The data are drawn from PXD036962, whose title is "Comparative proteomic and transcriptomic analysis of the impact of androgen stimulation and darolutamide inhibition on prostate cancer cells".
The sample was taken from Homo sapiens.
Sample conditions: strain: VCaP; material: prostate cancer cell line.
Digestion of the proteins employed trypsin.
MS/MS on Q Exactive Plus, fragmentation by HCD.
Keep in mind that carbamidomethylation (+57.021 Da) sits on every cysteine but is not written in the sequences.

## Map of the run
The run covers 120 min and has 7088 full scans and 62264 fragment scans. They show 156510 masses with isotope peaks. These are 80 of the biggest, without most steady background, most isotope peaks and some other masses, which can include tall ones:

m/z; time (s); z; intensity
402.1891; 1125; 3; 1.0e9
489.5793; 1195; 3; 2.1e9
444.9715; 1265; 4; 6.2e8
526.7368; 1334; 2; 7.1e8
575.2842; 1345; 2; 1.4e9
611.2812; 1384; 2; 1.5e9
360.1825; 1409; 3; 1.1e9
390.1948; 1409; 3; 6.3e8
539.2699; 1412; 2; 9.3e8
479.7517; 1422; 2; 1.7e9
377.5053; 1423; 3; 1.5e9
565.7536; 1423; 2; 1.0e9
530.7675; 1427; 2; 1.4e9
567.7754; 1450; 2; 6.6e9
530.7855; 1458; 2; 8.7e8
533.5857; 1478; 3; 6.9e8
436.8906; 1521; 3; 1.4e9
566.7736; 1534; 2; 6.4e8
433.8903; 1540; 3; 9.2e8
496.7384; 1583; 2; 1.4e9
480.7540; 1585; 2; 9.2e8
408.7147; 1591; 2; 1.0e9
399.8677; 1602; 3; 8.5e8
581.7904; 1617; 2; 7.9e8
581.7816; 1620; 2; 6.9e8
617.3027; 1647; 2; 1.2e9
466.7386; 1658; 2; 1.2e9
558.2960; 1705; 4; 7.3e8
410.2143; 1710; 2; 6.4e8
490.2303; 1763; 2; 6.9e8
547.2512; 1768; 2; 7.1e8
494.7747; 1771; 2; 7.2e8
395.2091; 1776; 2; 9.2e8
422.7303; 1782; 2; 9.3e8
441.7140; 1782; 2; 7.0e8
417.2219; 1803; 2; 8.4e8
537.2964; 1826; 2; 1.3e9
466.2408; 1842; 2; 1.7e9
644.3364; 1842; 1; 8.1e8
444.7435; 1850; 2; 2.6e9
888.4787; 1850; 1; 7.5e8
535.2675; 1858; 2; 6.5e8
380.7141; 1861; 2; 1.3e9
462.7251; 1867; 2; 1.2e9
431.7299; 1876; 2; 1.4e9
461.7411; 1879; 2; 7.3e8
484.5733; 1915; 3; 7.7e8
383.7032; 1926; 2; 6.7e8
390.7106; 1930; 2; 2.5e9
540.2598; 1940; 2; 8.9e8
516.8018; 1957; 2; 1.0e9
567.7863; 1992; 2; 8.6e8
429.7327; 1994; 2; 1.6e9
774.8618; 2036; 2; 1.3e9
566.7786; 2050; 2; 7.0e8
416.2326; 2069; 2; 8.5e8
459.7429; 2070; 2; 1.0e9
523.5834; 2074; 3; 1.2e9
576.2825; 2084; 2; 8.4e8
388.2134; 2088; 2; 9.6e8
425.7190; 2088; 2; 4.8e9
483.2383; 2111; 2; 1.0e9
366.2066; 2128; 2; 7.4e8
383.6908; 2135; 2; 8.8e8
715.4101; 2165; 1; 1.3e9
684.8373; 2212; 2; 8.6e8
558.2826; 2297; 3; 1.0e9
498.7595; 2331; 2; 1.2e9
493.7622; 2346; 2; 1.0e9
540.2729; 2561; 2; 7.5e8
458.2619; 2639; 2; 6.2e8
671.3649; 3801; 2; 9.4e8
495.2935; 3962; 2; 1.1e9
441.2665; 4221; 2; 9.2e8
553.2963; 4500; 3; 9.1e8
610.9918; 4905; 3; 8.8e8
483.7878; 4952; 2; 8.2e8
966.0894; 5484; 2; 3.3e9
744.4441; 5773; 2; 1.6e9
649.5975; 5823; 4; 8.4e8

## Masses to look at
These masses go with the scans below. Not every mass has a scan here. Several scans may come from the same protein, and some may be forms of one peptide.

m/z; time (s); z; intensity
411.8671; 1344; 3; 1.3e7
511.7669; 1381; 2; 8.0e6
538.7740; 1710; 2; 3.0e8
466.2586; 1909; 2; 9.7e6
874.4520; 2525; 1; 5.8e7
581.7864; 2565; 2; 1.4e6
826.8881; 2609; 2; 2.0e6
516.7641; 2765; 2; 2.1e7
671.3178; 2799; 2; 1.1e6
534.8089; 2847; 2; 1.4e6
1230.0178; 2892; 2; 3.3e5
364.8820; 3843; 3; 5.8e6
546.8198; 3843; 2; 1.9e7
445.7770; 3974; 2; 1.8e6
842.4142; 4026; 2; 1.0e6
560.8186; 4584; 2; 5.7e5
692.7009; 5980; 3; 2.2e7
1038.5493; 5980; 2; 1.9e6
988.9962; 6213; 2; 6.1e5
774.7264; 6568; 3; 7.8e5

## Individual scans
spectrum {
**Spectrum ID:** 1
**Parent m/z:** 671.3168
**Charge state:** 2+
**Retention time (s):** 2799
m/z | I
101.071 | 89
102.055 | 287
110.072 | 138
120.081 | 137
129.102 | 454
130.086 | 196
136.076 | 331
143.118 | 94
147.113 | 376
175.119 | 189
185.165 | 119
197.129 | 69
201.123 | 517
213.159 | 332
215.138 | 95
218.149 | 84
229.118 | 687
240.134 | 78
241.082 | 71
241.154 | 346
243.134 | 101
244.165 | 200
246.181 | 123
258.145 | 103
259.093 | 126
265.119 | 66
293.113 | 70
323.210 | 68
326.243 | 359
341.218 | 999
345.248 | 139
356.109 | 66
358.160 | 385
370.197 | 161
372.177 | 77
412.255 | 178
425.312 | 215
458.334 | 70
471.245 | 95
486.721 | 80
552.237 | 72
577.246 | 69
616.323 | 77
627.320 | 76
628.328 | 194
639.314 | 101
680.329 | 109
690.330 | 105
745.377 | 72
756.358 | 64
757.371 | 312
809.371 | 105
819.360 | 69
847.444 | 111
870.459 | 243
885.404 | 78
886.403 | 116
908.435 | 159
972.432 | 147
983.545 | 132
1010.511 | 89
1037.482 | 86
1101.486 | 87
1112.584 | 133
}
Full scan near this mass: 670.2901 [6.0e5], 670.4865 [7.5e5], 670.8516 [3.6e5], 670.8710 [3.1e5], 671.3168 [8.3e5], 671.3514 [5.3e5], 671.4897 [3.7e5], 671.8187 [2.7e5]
Explained peaks: 147.113 is y1 +K; 552.237 is y4 +EM(ox)E; 680.329 is y5 +K; 809.371 is y6 +E; 972.432 is y7 +Y; 486.721 is y7++; 1101.486 is y8 +E; 241.154 is b2 +(fo)-IV; 370.197 is b3 +E; 129.102 is y1-H2O; 130.086 is y1-NH3; 258.145 is y2-H2O; 745.377 is y6-CH4SO; 908.435 is y7-CH4SO; 1037.482 is y8-CH4SO; 213.159 is a2; 639.314 is p-CH4SO++; 102.055 is immonium E; 136.076 is immonium Y
First choice: (fo)-IVEYEKEM(ox)EK
Confidence: probable
Lower-ranked matches: none in contention
Source protein: ATP synthase peripheral stalk subunit d, mitochondrial (ATP5PD, O75947)

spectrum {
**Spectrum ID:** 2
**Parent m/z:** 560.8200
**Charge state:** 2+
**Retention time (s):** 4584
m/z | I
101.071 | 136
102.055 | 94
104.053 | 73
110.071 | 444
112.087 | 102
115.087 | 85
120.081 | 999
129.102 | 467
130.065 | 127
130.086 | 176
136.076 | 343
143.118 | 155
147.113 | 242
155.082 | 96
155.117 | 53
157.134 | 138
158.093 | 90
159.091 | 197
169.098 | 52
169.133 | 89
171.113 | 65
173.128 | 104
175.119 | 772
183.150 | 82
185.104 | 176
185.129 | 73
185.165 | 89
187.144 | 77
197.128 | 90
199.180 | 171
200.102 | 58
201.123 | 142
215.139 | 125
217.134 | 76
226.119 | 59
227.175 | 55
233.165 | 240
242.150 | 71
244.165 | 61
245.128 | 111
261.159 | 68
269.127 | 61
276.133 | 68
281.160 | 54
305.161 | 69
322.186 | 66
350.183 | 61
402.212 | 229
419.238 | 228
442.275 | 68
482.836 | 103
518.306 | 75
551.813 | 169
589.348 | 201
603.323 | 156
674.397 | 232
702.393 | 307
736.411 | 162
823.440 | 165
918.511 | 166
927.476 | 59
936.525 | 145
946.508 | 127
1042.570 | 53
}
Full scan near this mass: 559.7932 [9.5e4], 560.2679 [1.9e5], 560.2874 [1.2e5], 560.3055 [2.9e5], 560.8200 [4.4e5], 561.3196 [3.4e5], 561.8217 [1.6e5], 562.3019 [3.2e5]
Explained peaks: 175.119 is y1 +R; 322.186 is y2 +F; 419.238 is y3 +P; 518.306 is y4 +V; 589.348 is y5 +A; 736.411 is y6 +F; 823.440 is y7 +S; 936.525 is y8 +L; 185.104 is b1 +(fo)-R; 603.323 is b5; 702.393 is b6 +V; 946.508 is b8 +PF; 158.093 is y1-NH3; 305.161 is y2-NH3; 402.212 is y3-NH3; 918.511 is y8-H2O; 281.160 is b2-NH3; 674.397 is a6; 551.813 is p-H2O++; 143.118 is internal AV-CO; 169.133 is internal VP-CO; 171.113 is internal AV; 173.128 is internal LS-CO; 197.128 is internal VP; 201.123 is internal LS; 217.134 is internal PF-CO; 245.128 is internal PF; 112.087 is immonium R-NH3; 120.081 is immonium F
First choice: (fo)-RLSFAVPFR
Confidence: probable
Lower-ranked matches: none in contention
Source protein: DNA-dependent protein kinase catalytic subunit (PRKDC, P78527)

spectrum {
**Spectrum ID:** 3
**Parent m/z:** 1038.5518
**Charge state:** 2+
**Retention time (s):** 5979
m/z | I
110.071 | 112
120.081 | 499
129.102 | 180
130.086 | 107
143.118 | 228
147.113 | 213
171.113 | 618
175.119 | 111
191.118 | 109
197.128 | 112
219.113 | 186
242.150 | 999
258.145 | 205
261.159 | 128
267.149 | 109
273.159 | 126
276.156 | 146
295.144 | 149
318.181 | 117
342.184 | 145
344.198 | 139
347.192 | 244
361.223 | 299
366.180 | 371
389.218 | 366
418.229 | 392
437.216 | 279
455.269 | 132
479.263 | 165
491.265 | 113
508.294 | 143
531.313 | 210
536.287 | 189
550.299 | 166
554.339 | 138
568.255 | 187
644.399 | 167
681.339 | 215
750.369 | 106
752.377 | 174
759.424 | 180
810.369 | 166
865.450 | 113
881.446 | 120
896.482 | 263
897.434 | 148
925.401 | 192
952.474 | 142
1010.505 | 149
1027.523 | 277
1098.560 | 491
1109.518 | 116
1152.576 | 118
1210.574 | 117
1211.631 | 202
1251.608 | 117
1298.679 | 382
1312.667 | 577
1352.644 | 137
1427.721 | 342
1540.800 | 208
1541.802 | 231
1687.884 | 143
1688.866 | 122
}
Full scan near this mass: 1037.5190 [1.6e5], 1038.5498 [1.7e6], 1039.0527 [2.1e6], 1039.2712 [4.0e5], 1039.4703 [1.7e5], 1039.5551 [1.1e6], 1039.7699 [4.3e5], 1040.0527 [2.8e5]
Explained peaks: 147.113 is y1 +K; 276.156 is y2 +E; 347.192 is y3 +A; 418.229 is y4 +A; 531.313 is y5 +I; 644.399 is y6 +I; 759.424 is y7 +D; 896.482 is y8 +H; 1027.523 is y9 +M; 1098.560 is y10 +A; 1298.679 is y12 +SI; 1427.721 is y13 +E; 1540.800 is y14 +L; 1687.884 is y15 +F; 171.113 is b2 +AV; 242.150 is b3 +A; 389.218 is b4 +F; 536.287 is b5 +F; 865.450 is b8 +LES; 129.102 is y1-H2O; 130.086 is y1-NH3; 258.145 is y2-H2O; 1010.505 is y9-NH3; 143.118 is a2; 361.223 is a4; 508.294 is a5; 191.118 is internal AF-CO; 219.113 is internal AF; 261.159 is internal FL; 267.149 is internal FF-CO; 295.144 is internal FF; 318.181 is internal VAF; 366.180 is internal AFF; 479.263 is internal AFFL; 110.071 is immonium H; 120.081 is immonium F; 1541.802 is y14 iso1
First choice: AVAFFLESIAMHDIIAAEK
Confidence: secure
Lower-ranked matches: none in contention
Source protein: DNA-dependent protein kinase catalytic subunit (PRKDC, P78527)

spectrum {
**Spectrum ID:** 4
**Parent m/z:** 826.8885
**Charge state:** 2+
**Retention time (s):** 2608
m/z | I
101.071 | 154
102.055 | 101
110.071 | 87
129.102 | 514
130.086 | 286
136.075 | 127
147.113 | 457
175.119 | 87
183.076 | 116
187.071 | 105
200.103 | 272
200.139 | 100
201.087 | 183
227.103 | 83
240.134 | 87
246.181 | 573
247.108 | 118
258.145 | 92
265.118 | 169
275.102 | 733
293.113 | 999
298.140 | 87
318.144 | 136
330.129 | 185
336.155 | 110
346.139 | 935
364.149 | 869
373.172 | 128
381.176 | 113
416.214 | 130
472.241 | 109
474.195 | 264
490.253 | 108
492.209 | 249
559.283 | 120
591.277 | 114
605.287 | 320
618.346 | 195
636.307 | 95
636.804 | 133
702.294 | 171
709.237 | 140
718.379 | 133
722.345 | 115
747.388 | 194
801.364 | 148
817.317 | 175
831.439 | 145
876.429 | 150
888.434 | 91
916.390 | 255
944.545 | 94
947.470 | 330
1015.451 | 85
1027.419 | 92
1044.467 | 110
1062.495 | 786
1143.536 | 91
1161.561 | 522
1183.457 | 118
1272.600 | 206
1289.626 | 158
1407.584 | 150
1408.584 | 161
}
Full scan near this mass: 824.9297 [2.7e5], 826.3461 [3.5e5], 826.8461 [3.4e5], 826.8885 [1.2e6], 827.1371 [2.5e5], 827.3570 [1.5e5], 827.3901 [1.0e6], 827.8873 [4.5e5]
Explained peaks: 147.113 is y1 +K; 246.181 is y2 +V; 490.253 is y4 +ED; 618.346 is y5 +K; 747.388 is y6 +E; 876.429 is y7 +E; 947.470 is y8 +A; 1062.495 is y9 +D; 1161.561 is y10 +V; 1289.626 is y11 +Q; 293.113 is b2 +(fo)-YT; 364.149 is b3 +A; 492.209 is b4 +Q; 591.277 is b5 +V; 1407.584 is b12; 129.102 is y1-H2O; 130.086 is y1-NH3; 472.241 is y4-H2O; 1272.600 is y11-NH3; 636.307 is y11-H2O++; 636.804 is y11-NH3++; 722.345 is y13-H2O++; 275.102 is b2-H2O; 346.139 is b3-H2O; 474.195 is b4-H2O; 265.118 is a2; 336.155 is a3; 183.076 is internal AE-H2O; 187.071 is internal DA; 200.103 is internal AQ; 201.087 is internal AE; 240.134 is internal EK-H2O; 258.145 is internal EK; 330.129 is internal AEE; 373.172 is internal KED; 101.071 is immonium Q; 102.055 is immonium E; 136.075 is immonium Y; 1408.584 is b12 iso1
First choice: (fo)-YTAQVDAEEKEDVK
Confidence: probable
Lower-ranked matches: none in contention
Source protein: ATP synthase peripheral stalk subunit d, mitochondrial (ATP5PD, O75947)

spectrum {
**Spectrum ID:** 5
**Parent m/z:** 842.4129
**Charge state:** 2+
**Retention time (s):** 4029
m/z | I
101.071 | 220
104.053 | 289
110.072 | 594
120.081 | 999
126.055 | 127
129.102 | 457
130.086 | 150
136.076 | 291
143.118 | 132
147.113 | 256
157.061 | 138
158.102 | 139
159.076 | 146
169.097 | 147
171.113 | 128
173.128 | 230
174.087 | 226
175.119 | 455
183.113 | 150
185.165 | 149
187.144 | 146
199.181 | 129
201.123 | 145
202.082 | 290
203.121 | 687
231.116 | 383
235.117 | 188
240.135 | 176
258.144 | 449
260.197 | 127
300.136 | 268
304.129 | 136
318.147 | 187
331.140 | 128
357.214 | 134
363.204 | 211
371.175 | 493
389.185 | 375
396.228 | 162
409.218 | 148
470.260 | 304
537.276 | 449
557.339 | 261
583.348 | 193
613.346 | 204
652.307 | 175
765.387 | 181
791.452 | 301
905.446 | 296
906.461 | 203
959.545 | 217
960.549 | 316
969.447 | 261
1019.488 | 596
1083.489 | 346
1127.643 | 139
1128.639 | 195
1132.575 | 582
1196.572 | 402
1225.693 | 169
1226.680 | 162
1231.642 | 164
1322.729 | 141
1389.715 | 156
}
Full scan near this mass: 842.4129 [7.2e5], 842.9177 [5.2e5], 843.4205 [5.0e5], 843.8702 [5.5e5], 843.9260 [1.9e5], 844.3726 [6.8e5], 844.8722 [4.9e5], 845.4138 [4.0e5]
Explained peaks: 175.119 is y1 +R; 409.218 is y3 +SF; 537.276 is y4 +Q; 652.307 is y5 +D; 765.387 is y6 +L; 969.447 is y8 +GM(ox); 1083.489 is y9 +N; 1196.572 is y10 +L; 231.116 is b2 +MV; 318.147 is b3 +S; 389.185 is b4 +A; 905.446 is y8-CH4SO; 1019.488 is y9-CH4SO; 1132.575 is y10-CH4SO; 1231.642 is y11-CH4SO; 1389.715 is y13-CH4SO; 300.136 is b3-H2O; 371.175 is b4-H2O; 203.121 is a2; 240.135 is internal VSA-H2O; 258.144 is internal VSA; 357.214 is internal VSAV; 101.071 is immonium Q; 104.053 is immonium M; 120.081 is immonium F
First choice: MVSAVLNGM(ox)LDQSFR
Confidence: secure
Lower-ranked matches: none in contention
Source protein: DNA-dependent protein kinase catalytic subunit (PRKDC, P78527)

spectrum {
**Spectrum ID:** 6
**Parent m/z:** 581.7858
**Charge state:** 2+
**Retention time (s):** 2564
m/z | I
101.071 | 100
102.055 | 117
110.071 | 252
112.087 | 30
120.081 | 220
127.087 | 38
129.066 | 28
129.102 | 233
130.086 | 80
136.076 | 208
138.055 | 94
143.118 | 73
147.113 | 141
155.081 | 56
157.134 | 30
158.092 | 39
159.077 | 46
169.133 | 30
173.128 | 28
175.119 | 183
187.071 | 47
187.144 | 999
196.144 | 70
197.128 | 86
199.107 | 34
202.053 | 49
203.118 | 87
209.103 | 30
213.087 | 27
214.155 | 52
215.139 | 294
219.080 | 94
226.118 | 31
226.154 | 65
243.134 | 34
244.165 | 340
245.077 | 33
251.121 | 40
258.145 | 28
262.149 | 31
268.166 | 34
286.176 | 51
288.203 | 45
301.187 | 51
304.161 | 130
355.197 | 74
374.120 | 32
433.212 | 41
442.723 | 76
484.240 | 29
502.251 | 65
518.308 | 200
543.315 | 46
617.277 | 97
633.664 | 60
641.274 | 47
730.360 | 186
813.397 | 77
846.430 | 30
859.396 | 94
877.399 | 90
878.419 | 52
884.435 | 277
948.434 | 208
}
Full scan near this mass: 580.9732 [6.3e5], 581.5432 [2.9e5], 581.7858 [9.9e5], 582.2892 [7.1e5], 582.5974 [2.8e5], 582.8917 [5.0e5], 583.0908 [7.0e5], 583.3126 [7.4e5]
Explained peaks: 147.113 is y1 +K; 244.165 is y2 +P; 502.251 is y4 +EE; 617.277 is y5 +D; 730.360 is y6 +L; 877.399 is y7 +M(ox); 948.434 is y8 +A; 215.139 is b2 +TL; 286.176 is b3 +A; 433.212 is b4 +M(ox); 129.102 is y1-H2O; 130.086 is y1-NH3; 226.154 is y2-H2O; 355.197 is y3-H2O; 484.240 is y4-H2O; 813.397 is y7-CH4SO; 884.435 is y8-CH4SO; 197.128 is b2-H2O; 268.166 is b3-H2O; 187.144 is a2; 219.080 is internal AM(ox); 245.077 is internal DE; 374.120 is internal DEE; 102.055 is immonium E
First choice: TLAM(ox)LDEEPK
Confidence: secure
Lower-ranked matches: none in contention
Source protein: Replication factor C subunit 1 (RFC1, P35251)

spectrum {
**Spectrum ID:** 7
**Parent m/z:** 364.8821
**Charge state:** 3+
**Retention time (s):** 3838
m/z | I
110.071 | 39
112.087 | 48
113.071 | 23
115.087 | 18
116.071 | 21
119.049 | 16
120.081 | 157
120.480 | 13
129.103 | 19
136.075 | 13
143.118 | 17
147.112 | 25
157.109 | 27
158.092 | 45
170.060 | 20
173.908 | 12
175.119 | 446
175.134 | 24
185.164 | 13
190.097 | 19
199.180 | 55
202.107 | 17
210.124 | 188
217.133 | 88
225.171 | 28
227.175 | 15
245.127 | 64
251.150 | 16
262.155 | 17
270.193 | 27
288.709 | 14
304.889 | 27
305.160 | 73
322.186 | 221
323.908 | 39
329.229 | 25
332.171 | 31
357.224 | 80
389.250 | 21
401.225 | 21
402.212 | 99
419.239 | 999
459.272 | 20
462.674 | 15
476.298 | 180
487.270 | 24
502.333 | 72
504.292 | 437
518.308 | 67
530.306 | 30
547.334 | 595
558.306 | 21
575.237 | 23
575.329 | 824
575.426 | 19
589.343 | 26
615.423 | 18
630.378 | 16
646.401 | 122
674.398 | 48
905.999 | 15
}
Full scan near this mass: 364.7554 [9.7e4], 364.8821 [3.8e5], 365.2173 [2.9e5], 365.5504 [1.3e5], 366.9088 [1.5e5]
Compared with scan 2, the neutral mass is about 28.00 Da lighter. The peaks in common include scan 2's y1, y2, y3, y4 and y5. Moved by the same mass: scan 2's b5 to 575.329, b6 to 674.398.
Explained peaks: 175.119 is y1 +R; 322.186 is y2 +F; 419.239 is y3 +P; 210.124 is y3++; 518.308 is y4 +V; 589.343 is y5 +A; 270.193 is b2 +RL; 357.224 is b3 +S; 504.292 is b4 +F; 575.329 is b5 +A; 674.398 is b6 +V; 157.109 is y1-H2O; 158.092 is y1-NH3; 305.160 is y2-NH3; 402.212 is y3-NH3; 487.270 is b4-NH3; 558.306 is b5-NH3; 329.229 is a3; 476.298 is a4; 547.334 is a5; 646.401 is a6; 217.133 is internal PF-CO; 245.127 is internal PF; 112.087 is immonium R-NH3; 120.081 is immonium F
First choice: RLSFAVPFR
Confidence: secure
Lower-ranked matches: none in contention
Source protein: DNA-dependent protein kinase catalytic subunit (PRKDC, P78527)

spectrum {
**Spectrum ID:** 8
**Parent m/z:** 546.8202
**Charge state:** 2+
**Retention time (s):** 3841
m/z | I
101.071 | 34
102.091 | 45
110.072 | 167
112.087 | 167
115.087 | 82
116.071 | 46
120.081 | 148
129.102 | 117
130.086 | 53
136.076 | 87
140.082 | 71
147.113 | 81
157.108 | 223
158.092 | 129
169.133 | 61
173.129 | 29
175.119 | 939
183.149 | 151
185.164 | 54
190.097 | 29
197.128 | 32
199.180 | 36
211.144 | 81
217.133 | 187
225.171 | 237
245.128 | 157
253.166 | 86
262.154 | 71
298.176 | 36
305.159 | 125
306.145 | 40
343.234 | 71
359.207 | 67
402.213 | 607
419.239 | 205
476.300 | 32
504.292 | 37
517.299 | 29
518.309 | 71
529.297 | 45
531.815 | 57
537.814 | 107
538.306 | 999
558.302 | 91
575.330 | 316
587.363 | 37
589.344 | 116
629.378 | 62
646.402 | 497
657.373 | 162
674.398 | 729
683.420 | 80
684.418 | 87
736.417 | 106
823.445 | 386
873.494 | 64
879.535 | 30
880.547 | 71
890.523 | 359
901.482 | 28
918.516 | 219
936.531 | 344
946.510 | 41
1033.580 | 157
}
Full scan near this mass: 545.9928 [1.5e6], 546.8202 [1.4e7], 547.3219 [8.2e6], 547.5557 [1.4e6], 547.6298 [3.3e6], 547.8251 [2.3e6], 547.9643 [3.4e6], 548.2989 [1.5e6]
The same neutral mass as scan 7, in a different charge state and at about the same time. Shared peaks include scan 7's b4, b5, b6, y1, y3, y4 and y5.
Explained peaks: 175.119 is y1 +R; 419.239 is y3 +PF; 518.309 is y4 +V; 589.344 is y5 +A; 736.417 is y6 +F; 823.445 is y7 +S; 936.531 is y8 +L; 504.292 is b4; 575.330 is b5 +A; 674.398 is b6 +V; 918.516 is b8 +PF; 157.108 is y1-H2O; 158.092 is y1-NH3; 305.159 is y2-NH3; 402.213 is y3-NH3; 253.166 is b2-NH3; 558.302 is b5-NH3; 657.373 is b6-NH3; 901.482 is b8-NH3; 476.300 is a4; 646.402 is a6; 890.523 is a8; 537.814 is p-H2O++; 538.306 is p-NH3++; 169.133 is internal VP-CO; 197.128 is internal VP; 217.133 is internal PF-CO; 245.128 is internal PF; 306.145 is internal SFA; 112.087 is immonium R-NH3; 120.081 is immonium F
First choice: RLSFAVPFR
Confidence: secure
Lower-ranked matches: none in contention
Source protein: DNA-dependent protein kinase catalytic subunit (PRKDC, P78527)

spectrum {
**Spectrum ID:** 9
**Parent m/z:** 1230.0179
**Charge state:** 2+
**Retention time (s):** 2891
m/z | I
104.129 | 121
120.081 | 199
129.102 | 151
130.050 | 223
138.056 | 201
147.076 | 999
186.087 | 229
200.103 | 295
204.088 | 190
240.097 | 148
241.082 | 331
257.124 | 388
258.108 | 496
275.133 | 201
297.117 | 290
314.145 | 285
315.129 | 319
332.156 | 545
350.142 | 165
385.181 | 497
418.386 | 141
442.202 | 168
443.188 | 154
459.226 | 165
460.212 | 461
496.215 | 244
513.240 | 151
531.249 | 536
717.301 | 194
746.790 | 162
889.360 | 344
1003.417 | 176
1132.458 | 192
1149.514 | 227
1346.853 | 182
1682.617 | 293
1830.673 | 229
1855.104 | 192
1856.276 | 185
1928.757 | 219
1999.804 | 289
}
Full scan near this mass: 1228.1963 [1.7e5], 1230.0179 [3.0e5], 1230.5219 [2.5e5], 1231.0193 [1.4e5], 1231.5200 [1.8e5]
Explained peaks: 147.076 is y1 +Q; 275.133 is y2 +Q; 332.156 is y3 +G; 460.212 is y4 +Q; 531.249 is y5 +A; 459.226 is b4; 717.301 is b6 +EE; 889.360 is b8 +GD; 1003.417 is b9 +N; 1132.458 is b10 +E; 1682.617 is b14; 1928.757 is b16 +FV; 1999.804 is b17 +A; 130.050 is y1-NH3; 257.124 is y2-H2O; 258.108 is y2-NH3; 314.145 is y3-H2O; 315.129 is y3-NH3; 443.188 is y4-NH3; 442.202 is b4-NH3; 186.087 is internal QG; 200.103 is internal AQ; 385.181 is internal AQGQ; 120.081 is immonium F
First choice: SSQREEGDNEEEEYFVAQGQQ
Confidence: secure
Lower-ranked matches: none in contention
Source protein: Solute carrier family 35 member C2 (SLC35C2, Q9NQQ7)

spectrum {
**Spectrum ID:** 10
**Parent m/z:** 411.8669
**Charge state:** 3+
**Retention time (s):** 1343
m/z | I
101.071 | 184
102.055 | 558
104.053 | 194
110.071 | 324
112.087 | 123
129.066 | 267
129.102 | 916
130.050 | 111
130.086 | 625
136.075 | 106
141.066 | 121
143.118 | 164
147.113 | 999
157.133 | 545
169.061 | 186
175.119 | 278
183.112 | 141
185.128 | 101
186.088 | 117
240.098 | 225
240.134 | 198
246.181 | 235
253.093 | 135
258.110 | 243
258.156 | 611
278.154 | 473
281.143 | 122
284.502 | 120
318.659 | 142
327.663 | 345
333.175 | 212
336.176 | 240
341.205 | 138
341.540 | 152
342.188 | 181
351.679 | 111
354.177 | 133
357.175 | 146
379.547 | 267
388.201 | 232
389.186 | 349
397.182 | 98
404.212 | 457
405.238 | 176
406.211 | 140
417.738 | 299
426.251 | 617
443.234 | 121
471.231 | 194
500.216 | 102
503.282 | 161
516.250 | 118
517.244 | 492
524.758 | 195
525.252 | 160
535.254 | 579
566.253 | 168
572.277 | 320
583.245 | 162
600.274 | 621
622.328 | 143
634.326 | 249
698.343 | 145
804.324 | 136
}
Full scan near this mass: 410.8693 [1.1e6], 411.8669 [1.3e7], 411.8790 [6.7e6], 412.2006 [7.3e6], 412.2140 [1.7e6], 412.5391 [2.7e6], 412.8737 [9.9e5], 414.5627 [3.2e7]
Explained peaks: 147.113 is y1 +K; 278.154 is y2 +M; 406.211 is y3 +Q; 535.254 is y4 +E; 634.326 is y5 +V; 524.758 is y8++ +REE; 186.088 is b2 +GQ; 342.188 is b3 +R; 471.231 is b4 +E; 600.274 is b5 +E; 129.102 is y1-H2O; 130.086 is y1-NH3; 388.201 is y3-H2O; 389.186 is y3-NH3; 517.244 is y4-H2O; 516.250 is y8-NH3++; 169.061 is b2-NH3; 583.245 is b5-NH3; 443.234 is a4; 572.277 is a5; 357.175 is internal VEQ; 101.071 is immonium Q; 102.055 is immonium E; 104.053 is immonium M; 112.087 is immonium R-NH3
First choice: GQREEVEQMK
Confidence: secure
Lower-ranked matches: none in contention
Source protein: Hsp70-binding protein 1 (HSPBP1, Q9NZL4)

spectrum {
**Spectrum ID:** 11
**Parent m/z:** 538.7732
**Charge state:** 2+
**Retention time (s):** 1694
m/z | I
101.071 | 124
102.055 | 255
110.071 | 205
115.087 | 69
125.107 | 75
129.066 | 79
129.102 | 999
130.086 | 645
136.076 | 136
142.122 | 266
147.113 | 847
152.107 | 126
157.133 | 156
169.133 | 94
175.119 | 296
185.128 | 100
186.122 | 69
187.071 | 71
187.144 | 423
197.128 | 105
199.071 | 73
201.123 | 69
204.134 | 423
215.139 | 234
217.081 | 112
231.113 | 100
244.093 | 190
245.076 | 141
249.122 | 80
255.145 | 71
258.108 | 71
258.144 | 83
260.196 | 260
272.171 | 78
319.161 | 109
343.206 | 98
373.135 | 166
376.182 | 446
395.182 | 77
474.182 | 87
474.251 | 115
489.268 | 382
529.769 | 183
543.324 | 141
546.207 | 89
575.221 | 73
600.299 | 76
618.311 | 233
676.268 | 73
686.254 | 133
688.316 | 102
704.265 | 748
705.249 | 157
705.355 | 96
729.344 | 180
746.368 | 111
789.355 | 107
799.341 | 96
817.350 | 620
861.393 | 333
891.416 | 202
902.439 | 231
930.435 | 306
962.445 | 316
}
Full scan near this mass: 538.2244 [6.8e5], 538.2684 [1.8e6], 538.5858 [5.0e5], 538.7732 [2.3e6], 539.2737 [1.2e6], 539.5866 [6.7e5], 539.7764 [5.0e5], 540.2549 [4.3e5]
Explained peaks: 147.113 is y1 +K; 260.196 is y2 +L; 474.251 is y7++; 575.221 is b4; 704.265 is b5 +E; 817.350 is b6 +I; 930.435 is b7 +L; 129.102 is y1-H2O; 130.086 is y1-NH3; 686.254 is b5-H2O; 799.341 is b6-H2O; 102.055 is a1; 676.268 is a5; 789.355 is a6; 902.439 is a7; 529.769 is p-H2O++
First choice: ECREEILK
Confidence: probable
Lower-ranked matches: none in contention
Source protein: DNA-dependent protein kinase catalytic subunit (PRKDC, P78527) (or a close relative)

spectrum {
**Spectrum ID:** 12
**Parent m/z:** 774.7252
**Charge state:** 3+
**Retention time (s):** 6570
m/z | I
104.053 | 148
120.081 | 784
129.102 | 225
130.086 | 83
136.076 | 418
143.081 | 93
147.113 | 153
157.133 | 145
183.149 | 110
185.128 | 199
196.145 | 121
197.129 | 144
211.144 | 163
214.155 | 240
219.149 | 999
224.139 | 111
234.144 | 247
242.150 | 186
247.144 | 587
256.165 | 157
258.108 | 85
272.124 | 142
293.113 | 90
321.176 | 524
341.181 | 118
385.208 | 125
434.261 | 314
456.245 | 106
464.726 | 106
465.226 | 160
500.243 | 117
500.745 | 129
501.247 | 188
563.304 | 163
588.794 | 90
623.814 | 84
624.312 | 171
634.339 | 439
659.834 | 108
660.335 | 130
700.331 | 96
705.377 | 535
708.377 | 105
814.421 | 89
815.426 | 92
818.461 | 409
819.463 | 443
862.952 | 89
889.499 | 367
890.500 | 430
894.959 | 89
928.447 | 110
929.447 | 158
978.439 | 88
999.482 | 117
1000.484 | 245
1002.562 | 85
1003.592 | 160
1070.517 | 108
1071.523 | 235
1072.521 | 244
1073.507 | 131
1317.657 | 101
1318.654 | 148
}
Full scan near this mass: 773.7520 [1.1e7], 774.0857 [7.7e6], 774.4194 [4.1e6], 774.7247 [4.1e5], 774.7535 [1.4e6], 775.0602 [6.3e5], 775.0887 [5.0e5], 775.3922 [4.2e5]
Explained peaks: 147.113 is y1 +K; 978.439 is y7; 894.959 is y14++; 242.150 is b2 +QL; 129.102 is y1-H2O; 130.086 is y1-NH3; 1073.507 is y8-H2O; 224.139 is b2-H2O; 214.155 is a2; 104.053 is immonium M; 120.081 is immonium F; 136.076 is immonium Y
First choice: QLYEPLVM(ox)QLIHW(diox)FTNNK
Confidence: outside chance
Lower-ranked matches: PVTSYQEACSIPGIGKRMAEK [outside chance]
Source protein: DNA-dependent protein kinase catalytic subunit (PRKDC, P78527), if the peptide is right

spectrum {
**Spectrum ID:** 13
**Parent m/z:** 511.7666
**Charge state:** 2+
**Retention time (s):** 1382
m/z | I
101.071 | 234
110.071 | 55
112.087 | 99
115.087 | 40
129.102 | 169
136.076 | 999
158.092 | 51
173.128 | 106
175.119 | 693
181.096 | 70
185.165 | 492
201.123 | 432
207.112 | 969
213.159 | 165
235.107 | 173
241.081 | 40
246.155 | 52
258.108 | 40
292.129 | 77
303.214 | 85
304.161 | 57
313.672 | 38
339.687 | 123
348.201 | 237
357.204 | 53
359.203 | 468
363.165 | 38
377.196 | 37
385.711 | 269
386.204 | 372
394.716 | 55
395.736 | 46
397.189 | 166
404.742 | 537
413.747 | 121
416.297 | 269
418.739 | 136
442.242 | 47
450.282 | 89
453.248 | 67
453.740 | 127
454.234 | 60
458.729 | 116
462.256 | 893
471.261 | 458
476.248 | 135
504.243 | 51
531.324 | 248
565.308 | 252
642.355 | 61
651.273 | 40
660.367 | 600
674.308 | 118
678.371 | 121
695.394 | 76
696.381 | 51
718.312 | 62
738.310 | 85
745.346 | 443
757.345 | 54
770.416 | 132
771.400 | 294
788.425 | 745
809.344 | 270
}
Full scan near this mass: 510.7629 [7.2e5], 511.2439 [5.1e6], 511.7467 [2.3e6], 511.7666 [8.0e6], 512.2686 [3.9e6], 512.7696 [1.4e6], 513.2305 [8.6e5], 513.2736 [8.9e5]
Explained peaks: 175.119 is y1 +R; 303.214 is y2 +K; 416.297 is y3 +L; 531.324 is y4 +D; 660.367 is y5 +E; 788.425 is y6 +Q; 394.716 is y6++; 476.248 is y7++ +Y; 235.107 is b2 +AY; 363.165 is b3 +Q; 158.092 is y1-NH3; 642.355 is y5-H2O; 770.416 is y6-H2O; 771.400 is y6-NH3; 385.711 is y6-H2O++; 386.204 is y6-NH3++; 207.112 is a2; 258.108 is internal QE; 292.129 is internal YQ; 101.071 is immonium Q; 112.087 is immonium R-NH3; 136.076 is immonium Y
First choice: AYQEDLKR
Confidence: secure
Lower-ranked matches: none in contention
Source protein: WW domain-binding protein 4 (WBP4, O75554)
Probable co-eluting peptide: LVASM(ox)EEAR, 2+, precursor 511.25. Ions: 213.159 is b2; 246.155 is y2; 504.243 is y4; 651.273 is y5; 738.310 is y6; 809.344 is y7

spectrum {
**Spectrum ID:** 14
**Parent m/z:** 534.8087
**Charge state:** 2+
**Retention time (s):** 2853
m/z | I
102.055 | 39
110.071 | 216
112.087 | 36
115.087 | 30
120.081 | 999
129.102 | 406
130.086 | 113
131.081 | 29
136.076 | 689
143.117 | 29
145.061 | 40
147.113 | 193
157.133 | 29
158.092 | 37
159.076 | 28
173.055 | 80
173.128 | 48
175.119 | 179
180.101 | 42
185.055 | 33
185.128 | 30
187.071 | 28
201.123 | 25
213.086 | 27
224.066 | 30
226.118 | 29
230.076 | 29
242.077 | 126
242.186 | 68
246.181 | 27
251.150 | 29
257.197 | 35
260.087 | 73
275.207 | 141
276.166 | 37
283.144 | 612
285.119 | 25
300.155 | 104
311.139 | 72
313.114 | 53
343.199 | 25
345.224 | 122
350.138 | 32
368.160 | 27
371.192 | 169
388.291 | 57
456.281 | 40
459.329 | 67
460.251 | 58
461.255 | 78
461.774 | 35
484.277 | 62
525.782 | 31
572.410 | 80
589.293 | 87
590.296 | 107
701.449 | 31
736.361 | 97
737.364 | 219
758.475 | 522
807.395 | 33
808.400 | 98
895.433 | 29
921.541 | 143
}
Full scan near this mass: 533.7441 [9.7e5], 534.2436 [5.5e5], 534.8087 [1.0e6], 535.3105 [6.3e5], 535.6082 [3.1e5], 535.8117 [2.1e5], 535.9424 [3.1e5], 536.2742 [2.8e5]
Explained peaks: 147.113 is y1 +K; 275.207 is y2 +K; 388.291 is y3 +L; 459.329 is y4 +A; 572.410 is y5 +L; 701.449 is y6 +E; 758.475 is y7 +G; 921.541 is y8 +Y; 311.139 is b2 +FY; 368.160 is b3 +G; 129.102 is y1-H2O; 130.086 is y1-NH3; 257.197 is y2-H2O; 283.144 is a2; 157.133 is internal LA-CO; 159.076 is internal GE-CO; 185.128 is internal LA; 187.071 is internal GE; 242.186 is internal LK; 300.155 is internal GEL; 371.192 is internal GELA; 102.055 is immonium E; 120.081 is immonium F; 136.076 is immonium Y
First choice: FYGELALKK
Confidence: secure
Lower-ranked matches: none in contention
Source protein: DNA-dependent protein kinase catalytic subunit (PRKDC, P78527)
Probable co-eluting peptide: DGSAFEDGLR, 2+, precursor 533.75. Ions: 173.055 is b2; 175.119 is y1; 260.087 is b3; 345.224 is y3; 460.251 is y4; 589.293 is y5; 736.361 is y6; 807.395 is y7

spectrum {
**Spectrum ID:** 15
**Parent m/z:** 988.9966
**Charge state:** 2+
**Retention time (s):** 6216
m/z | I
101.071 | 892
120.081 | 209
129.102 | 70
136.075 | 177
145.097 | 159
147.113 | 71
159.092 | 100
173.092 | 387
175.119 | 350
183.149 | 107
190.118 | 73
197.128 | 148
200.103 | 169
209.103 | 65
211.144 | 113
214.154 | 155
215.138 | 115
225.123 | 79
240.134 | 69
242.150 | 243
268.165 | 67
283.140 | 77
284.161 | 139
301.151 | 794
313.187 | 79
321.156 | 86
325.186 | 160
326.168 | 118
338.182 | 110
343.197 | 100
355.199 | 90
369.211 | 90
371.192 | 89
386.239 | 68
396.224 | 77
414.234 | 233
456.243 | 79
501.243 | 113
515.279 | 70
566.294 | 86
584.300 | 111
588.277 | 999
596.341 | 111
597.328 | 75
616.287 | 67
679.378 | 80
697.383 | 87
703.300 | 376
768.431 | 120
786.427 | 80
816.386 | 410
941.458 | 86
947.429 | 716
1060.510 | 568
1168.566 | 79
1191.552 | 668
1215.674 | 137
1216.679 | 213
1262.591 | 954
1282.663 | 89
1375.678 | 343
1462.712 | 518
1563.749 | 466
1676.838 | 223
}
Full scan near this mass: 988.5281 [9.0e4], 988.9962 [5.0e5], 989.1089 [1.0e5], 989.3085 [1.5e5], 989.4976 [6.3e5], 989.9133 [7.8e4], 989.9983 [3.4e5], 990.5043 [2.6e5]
Explained peaks: 175.119 is y1 +R; 338.182 is y2 +Y; 501.243 is y3 +Y; 588.277 is y4 +S; 703.300 is y5 +D; 816.386 is y6 +L; 947.429 is y7 +M; 1060.510 is y8 +L; 1191.552 is y9 +M; 1262.591 is y10 +A; 1375.678 is y11 +L; 1462.712 is y12 +S; 1563.749 is y13 +T; 1676.838 is y14 +L; 173.092 is b2 +TA; 301.151 is b3 +Q; 414.234 is b4 +L; 515.279 is b5 +T; 786.427 is b8 +SLA; 321.156 is y2-NH3; 283.140 is b3-H2O; 396.224 is b4-H2O; 584.300 is b6-H2O; 697.383 is b7-H2O; 768.431 is b8-H2O; 145.097 is a2; 386.239 is a4; 197.128 is internal LT-H2O; 200.103 is internal AQ; 214.154 is internal QL-CO; 215.138 is internal LT; 242.150 is internal QL; 313.187 is internal AQL; 325.186 is internal QLT-H2O; 343.197 is internal QLT; 101.071 is immonium Q; 136.075 is immonium Y
First choice: TAQLTSLAMLMLDSYYR
Confidence: secure
Lower-ranked matches: none in contention
Source protein: Phosphatidylinositol-3-phosphate phosphatase MTMR1 (MTMR1, Q13613)

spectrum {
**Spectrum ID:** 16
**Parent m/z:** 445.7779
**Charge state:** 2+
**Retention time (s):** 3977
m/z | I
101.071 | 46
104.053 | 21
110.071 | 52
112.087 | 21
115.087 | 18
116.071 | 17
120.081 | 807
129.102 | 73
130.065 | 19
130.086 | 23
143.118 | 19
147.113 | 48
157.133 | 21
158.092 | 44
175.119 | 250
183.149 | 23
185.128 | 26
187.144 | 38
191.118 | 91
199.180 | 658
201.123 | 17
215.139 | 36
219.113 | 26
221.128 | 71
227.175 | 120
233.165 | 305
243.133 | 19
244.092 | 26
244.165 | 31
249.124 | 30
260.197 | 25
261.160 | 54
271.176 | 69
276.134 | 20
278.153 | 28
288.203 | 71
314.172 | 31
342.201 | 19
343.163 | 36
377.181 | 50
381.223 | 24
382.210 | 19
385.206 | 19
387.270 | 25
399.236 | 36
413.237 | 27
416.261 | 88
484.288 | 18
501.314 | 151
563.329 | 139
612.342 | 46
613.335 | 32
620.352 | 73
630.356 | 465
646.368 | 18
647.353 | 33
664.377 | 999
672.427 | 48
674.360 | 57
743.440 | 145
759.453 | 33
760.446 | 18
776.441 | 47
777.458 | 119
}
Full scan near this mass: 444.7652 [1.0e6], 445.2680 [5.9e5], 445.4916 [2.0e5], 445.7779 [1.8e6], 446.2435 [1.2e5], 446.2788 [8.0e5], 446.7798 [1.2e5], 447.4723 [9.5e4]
Explained peaks: 175.119 is y1 +R; 288.203 is y2 +L; 416.261 is y3 +Q; 563.329 is y4 +F; 664.377 is y5 +T; 777.458 is y6 +I; 227.175 is b2 +LI; 158.092 is y1-NH3; 271.176 is y2-NH3; 399.236 is y3-NH3; 646.368 is y5-H2O; 647.353 is y5-NH3; 759.453 is y6-H2O; 199.180 is a2; 187.144 is internal IT-CO; 215.139 is internal IT; 221.128 is internal TF-CO; 249.124 is internal TF; 276.134 is internal FQ; 377.181 is internal TFQ; 101.071 is immonium Q; 112.087 is immonium R-NH3; 120.081 is immonium F
First choice: LITFQLR
Confidence: secure
Lower-ranked matches: none in contention
Source protein: E3 ubiquitin-protein ligase TRIM33 (TRIM33, Q9UPN9)

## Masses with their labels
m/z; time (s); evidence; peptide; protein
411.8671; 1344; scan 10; GQREEVEQMK; HSPBP1
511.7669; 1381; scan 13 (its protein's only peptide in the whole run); AYQEDLKR; WBP4 (rests on one peptide)
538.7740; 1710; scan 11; ECREEILK; PRKDC (or a close relative)
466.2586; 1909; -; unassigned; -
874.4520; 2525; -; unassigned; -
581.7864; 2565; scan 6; TLAM(ox)LDEEPK; RFC1
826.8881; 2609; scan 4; (fo)-YTAQVDAEEKEDVK; ATP5PD
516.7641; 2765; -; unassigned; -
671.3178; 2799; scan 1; (fo)-IVEYEKEM(ox)EK; ATP5PD
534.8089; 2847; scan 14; FYGELALKK; PRKDC
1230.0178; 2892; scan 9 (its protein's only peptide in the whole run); SSQREEGDNEEEEYFVAQGQQ; SLC35C2 (rests on one peptide)
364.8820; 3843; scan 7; RLSFAVPFR; PRKDC
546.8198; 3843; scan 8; RLSFAVPFR; PRKDC
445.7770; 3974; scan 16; LITFQLR; TRIM33
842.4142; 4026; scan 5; MVSAVLNGM(ox)LDQSFR; PRKDC
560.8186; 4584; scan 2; (fo)-RLSFAVPFR; PRKDC
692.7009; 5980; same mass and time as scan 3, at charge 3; AVAFFLESIAMHDIIAAEK; PRKDC
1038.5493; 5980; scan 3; AVAFFLESIAMHDIIAAEK; PRKDC
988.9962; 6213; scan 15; TAQLTSLAMLMLDSYYR; MTMR1
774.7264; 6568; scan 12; QLYEPLVM(ox)QLIHW(diox)FTNNK (only a guess); PRKDC, if the peptide is right

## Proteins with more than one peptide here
- Scans 1 and 4: 2 peptides of ATP synthase peripheral stalk subunit d, mitochondrial (ATP5PD, O75947). These scans cover residues 86-99 and 112-121 of its 161 residues.
- Scans 2, 3, 5, 7, 8, 11 and 14: 5 peptides of DNA-dependent protein kinase catalytic subunit (PRKDC, P78527). These scans cover residues 80-87, 156-164, 891-899, 1293-1311 and 1592-1606 of its 4128 residues. 1 of the peptides could also come from a close relative. Scan 12 may belong here too.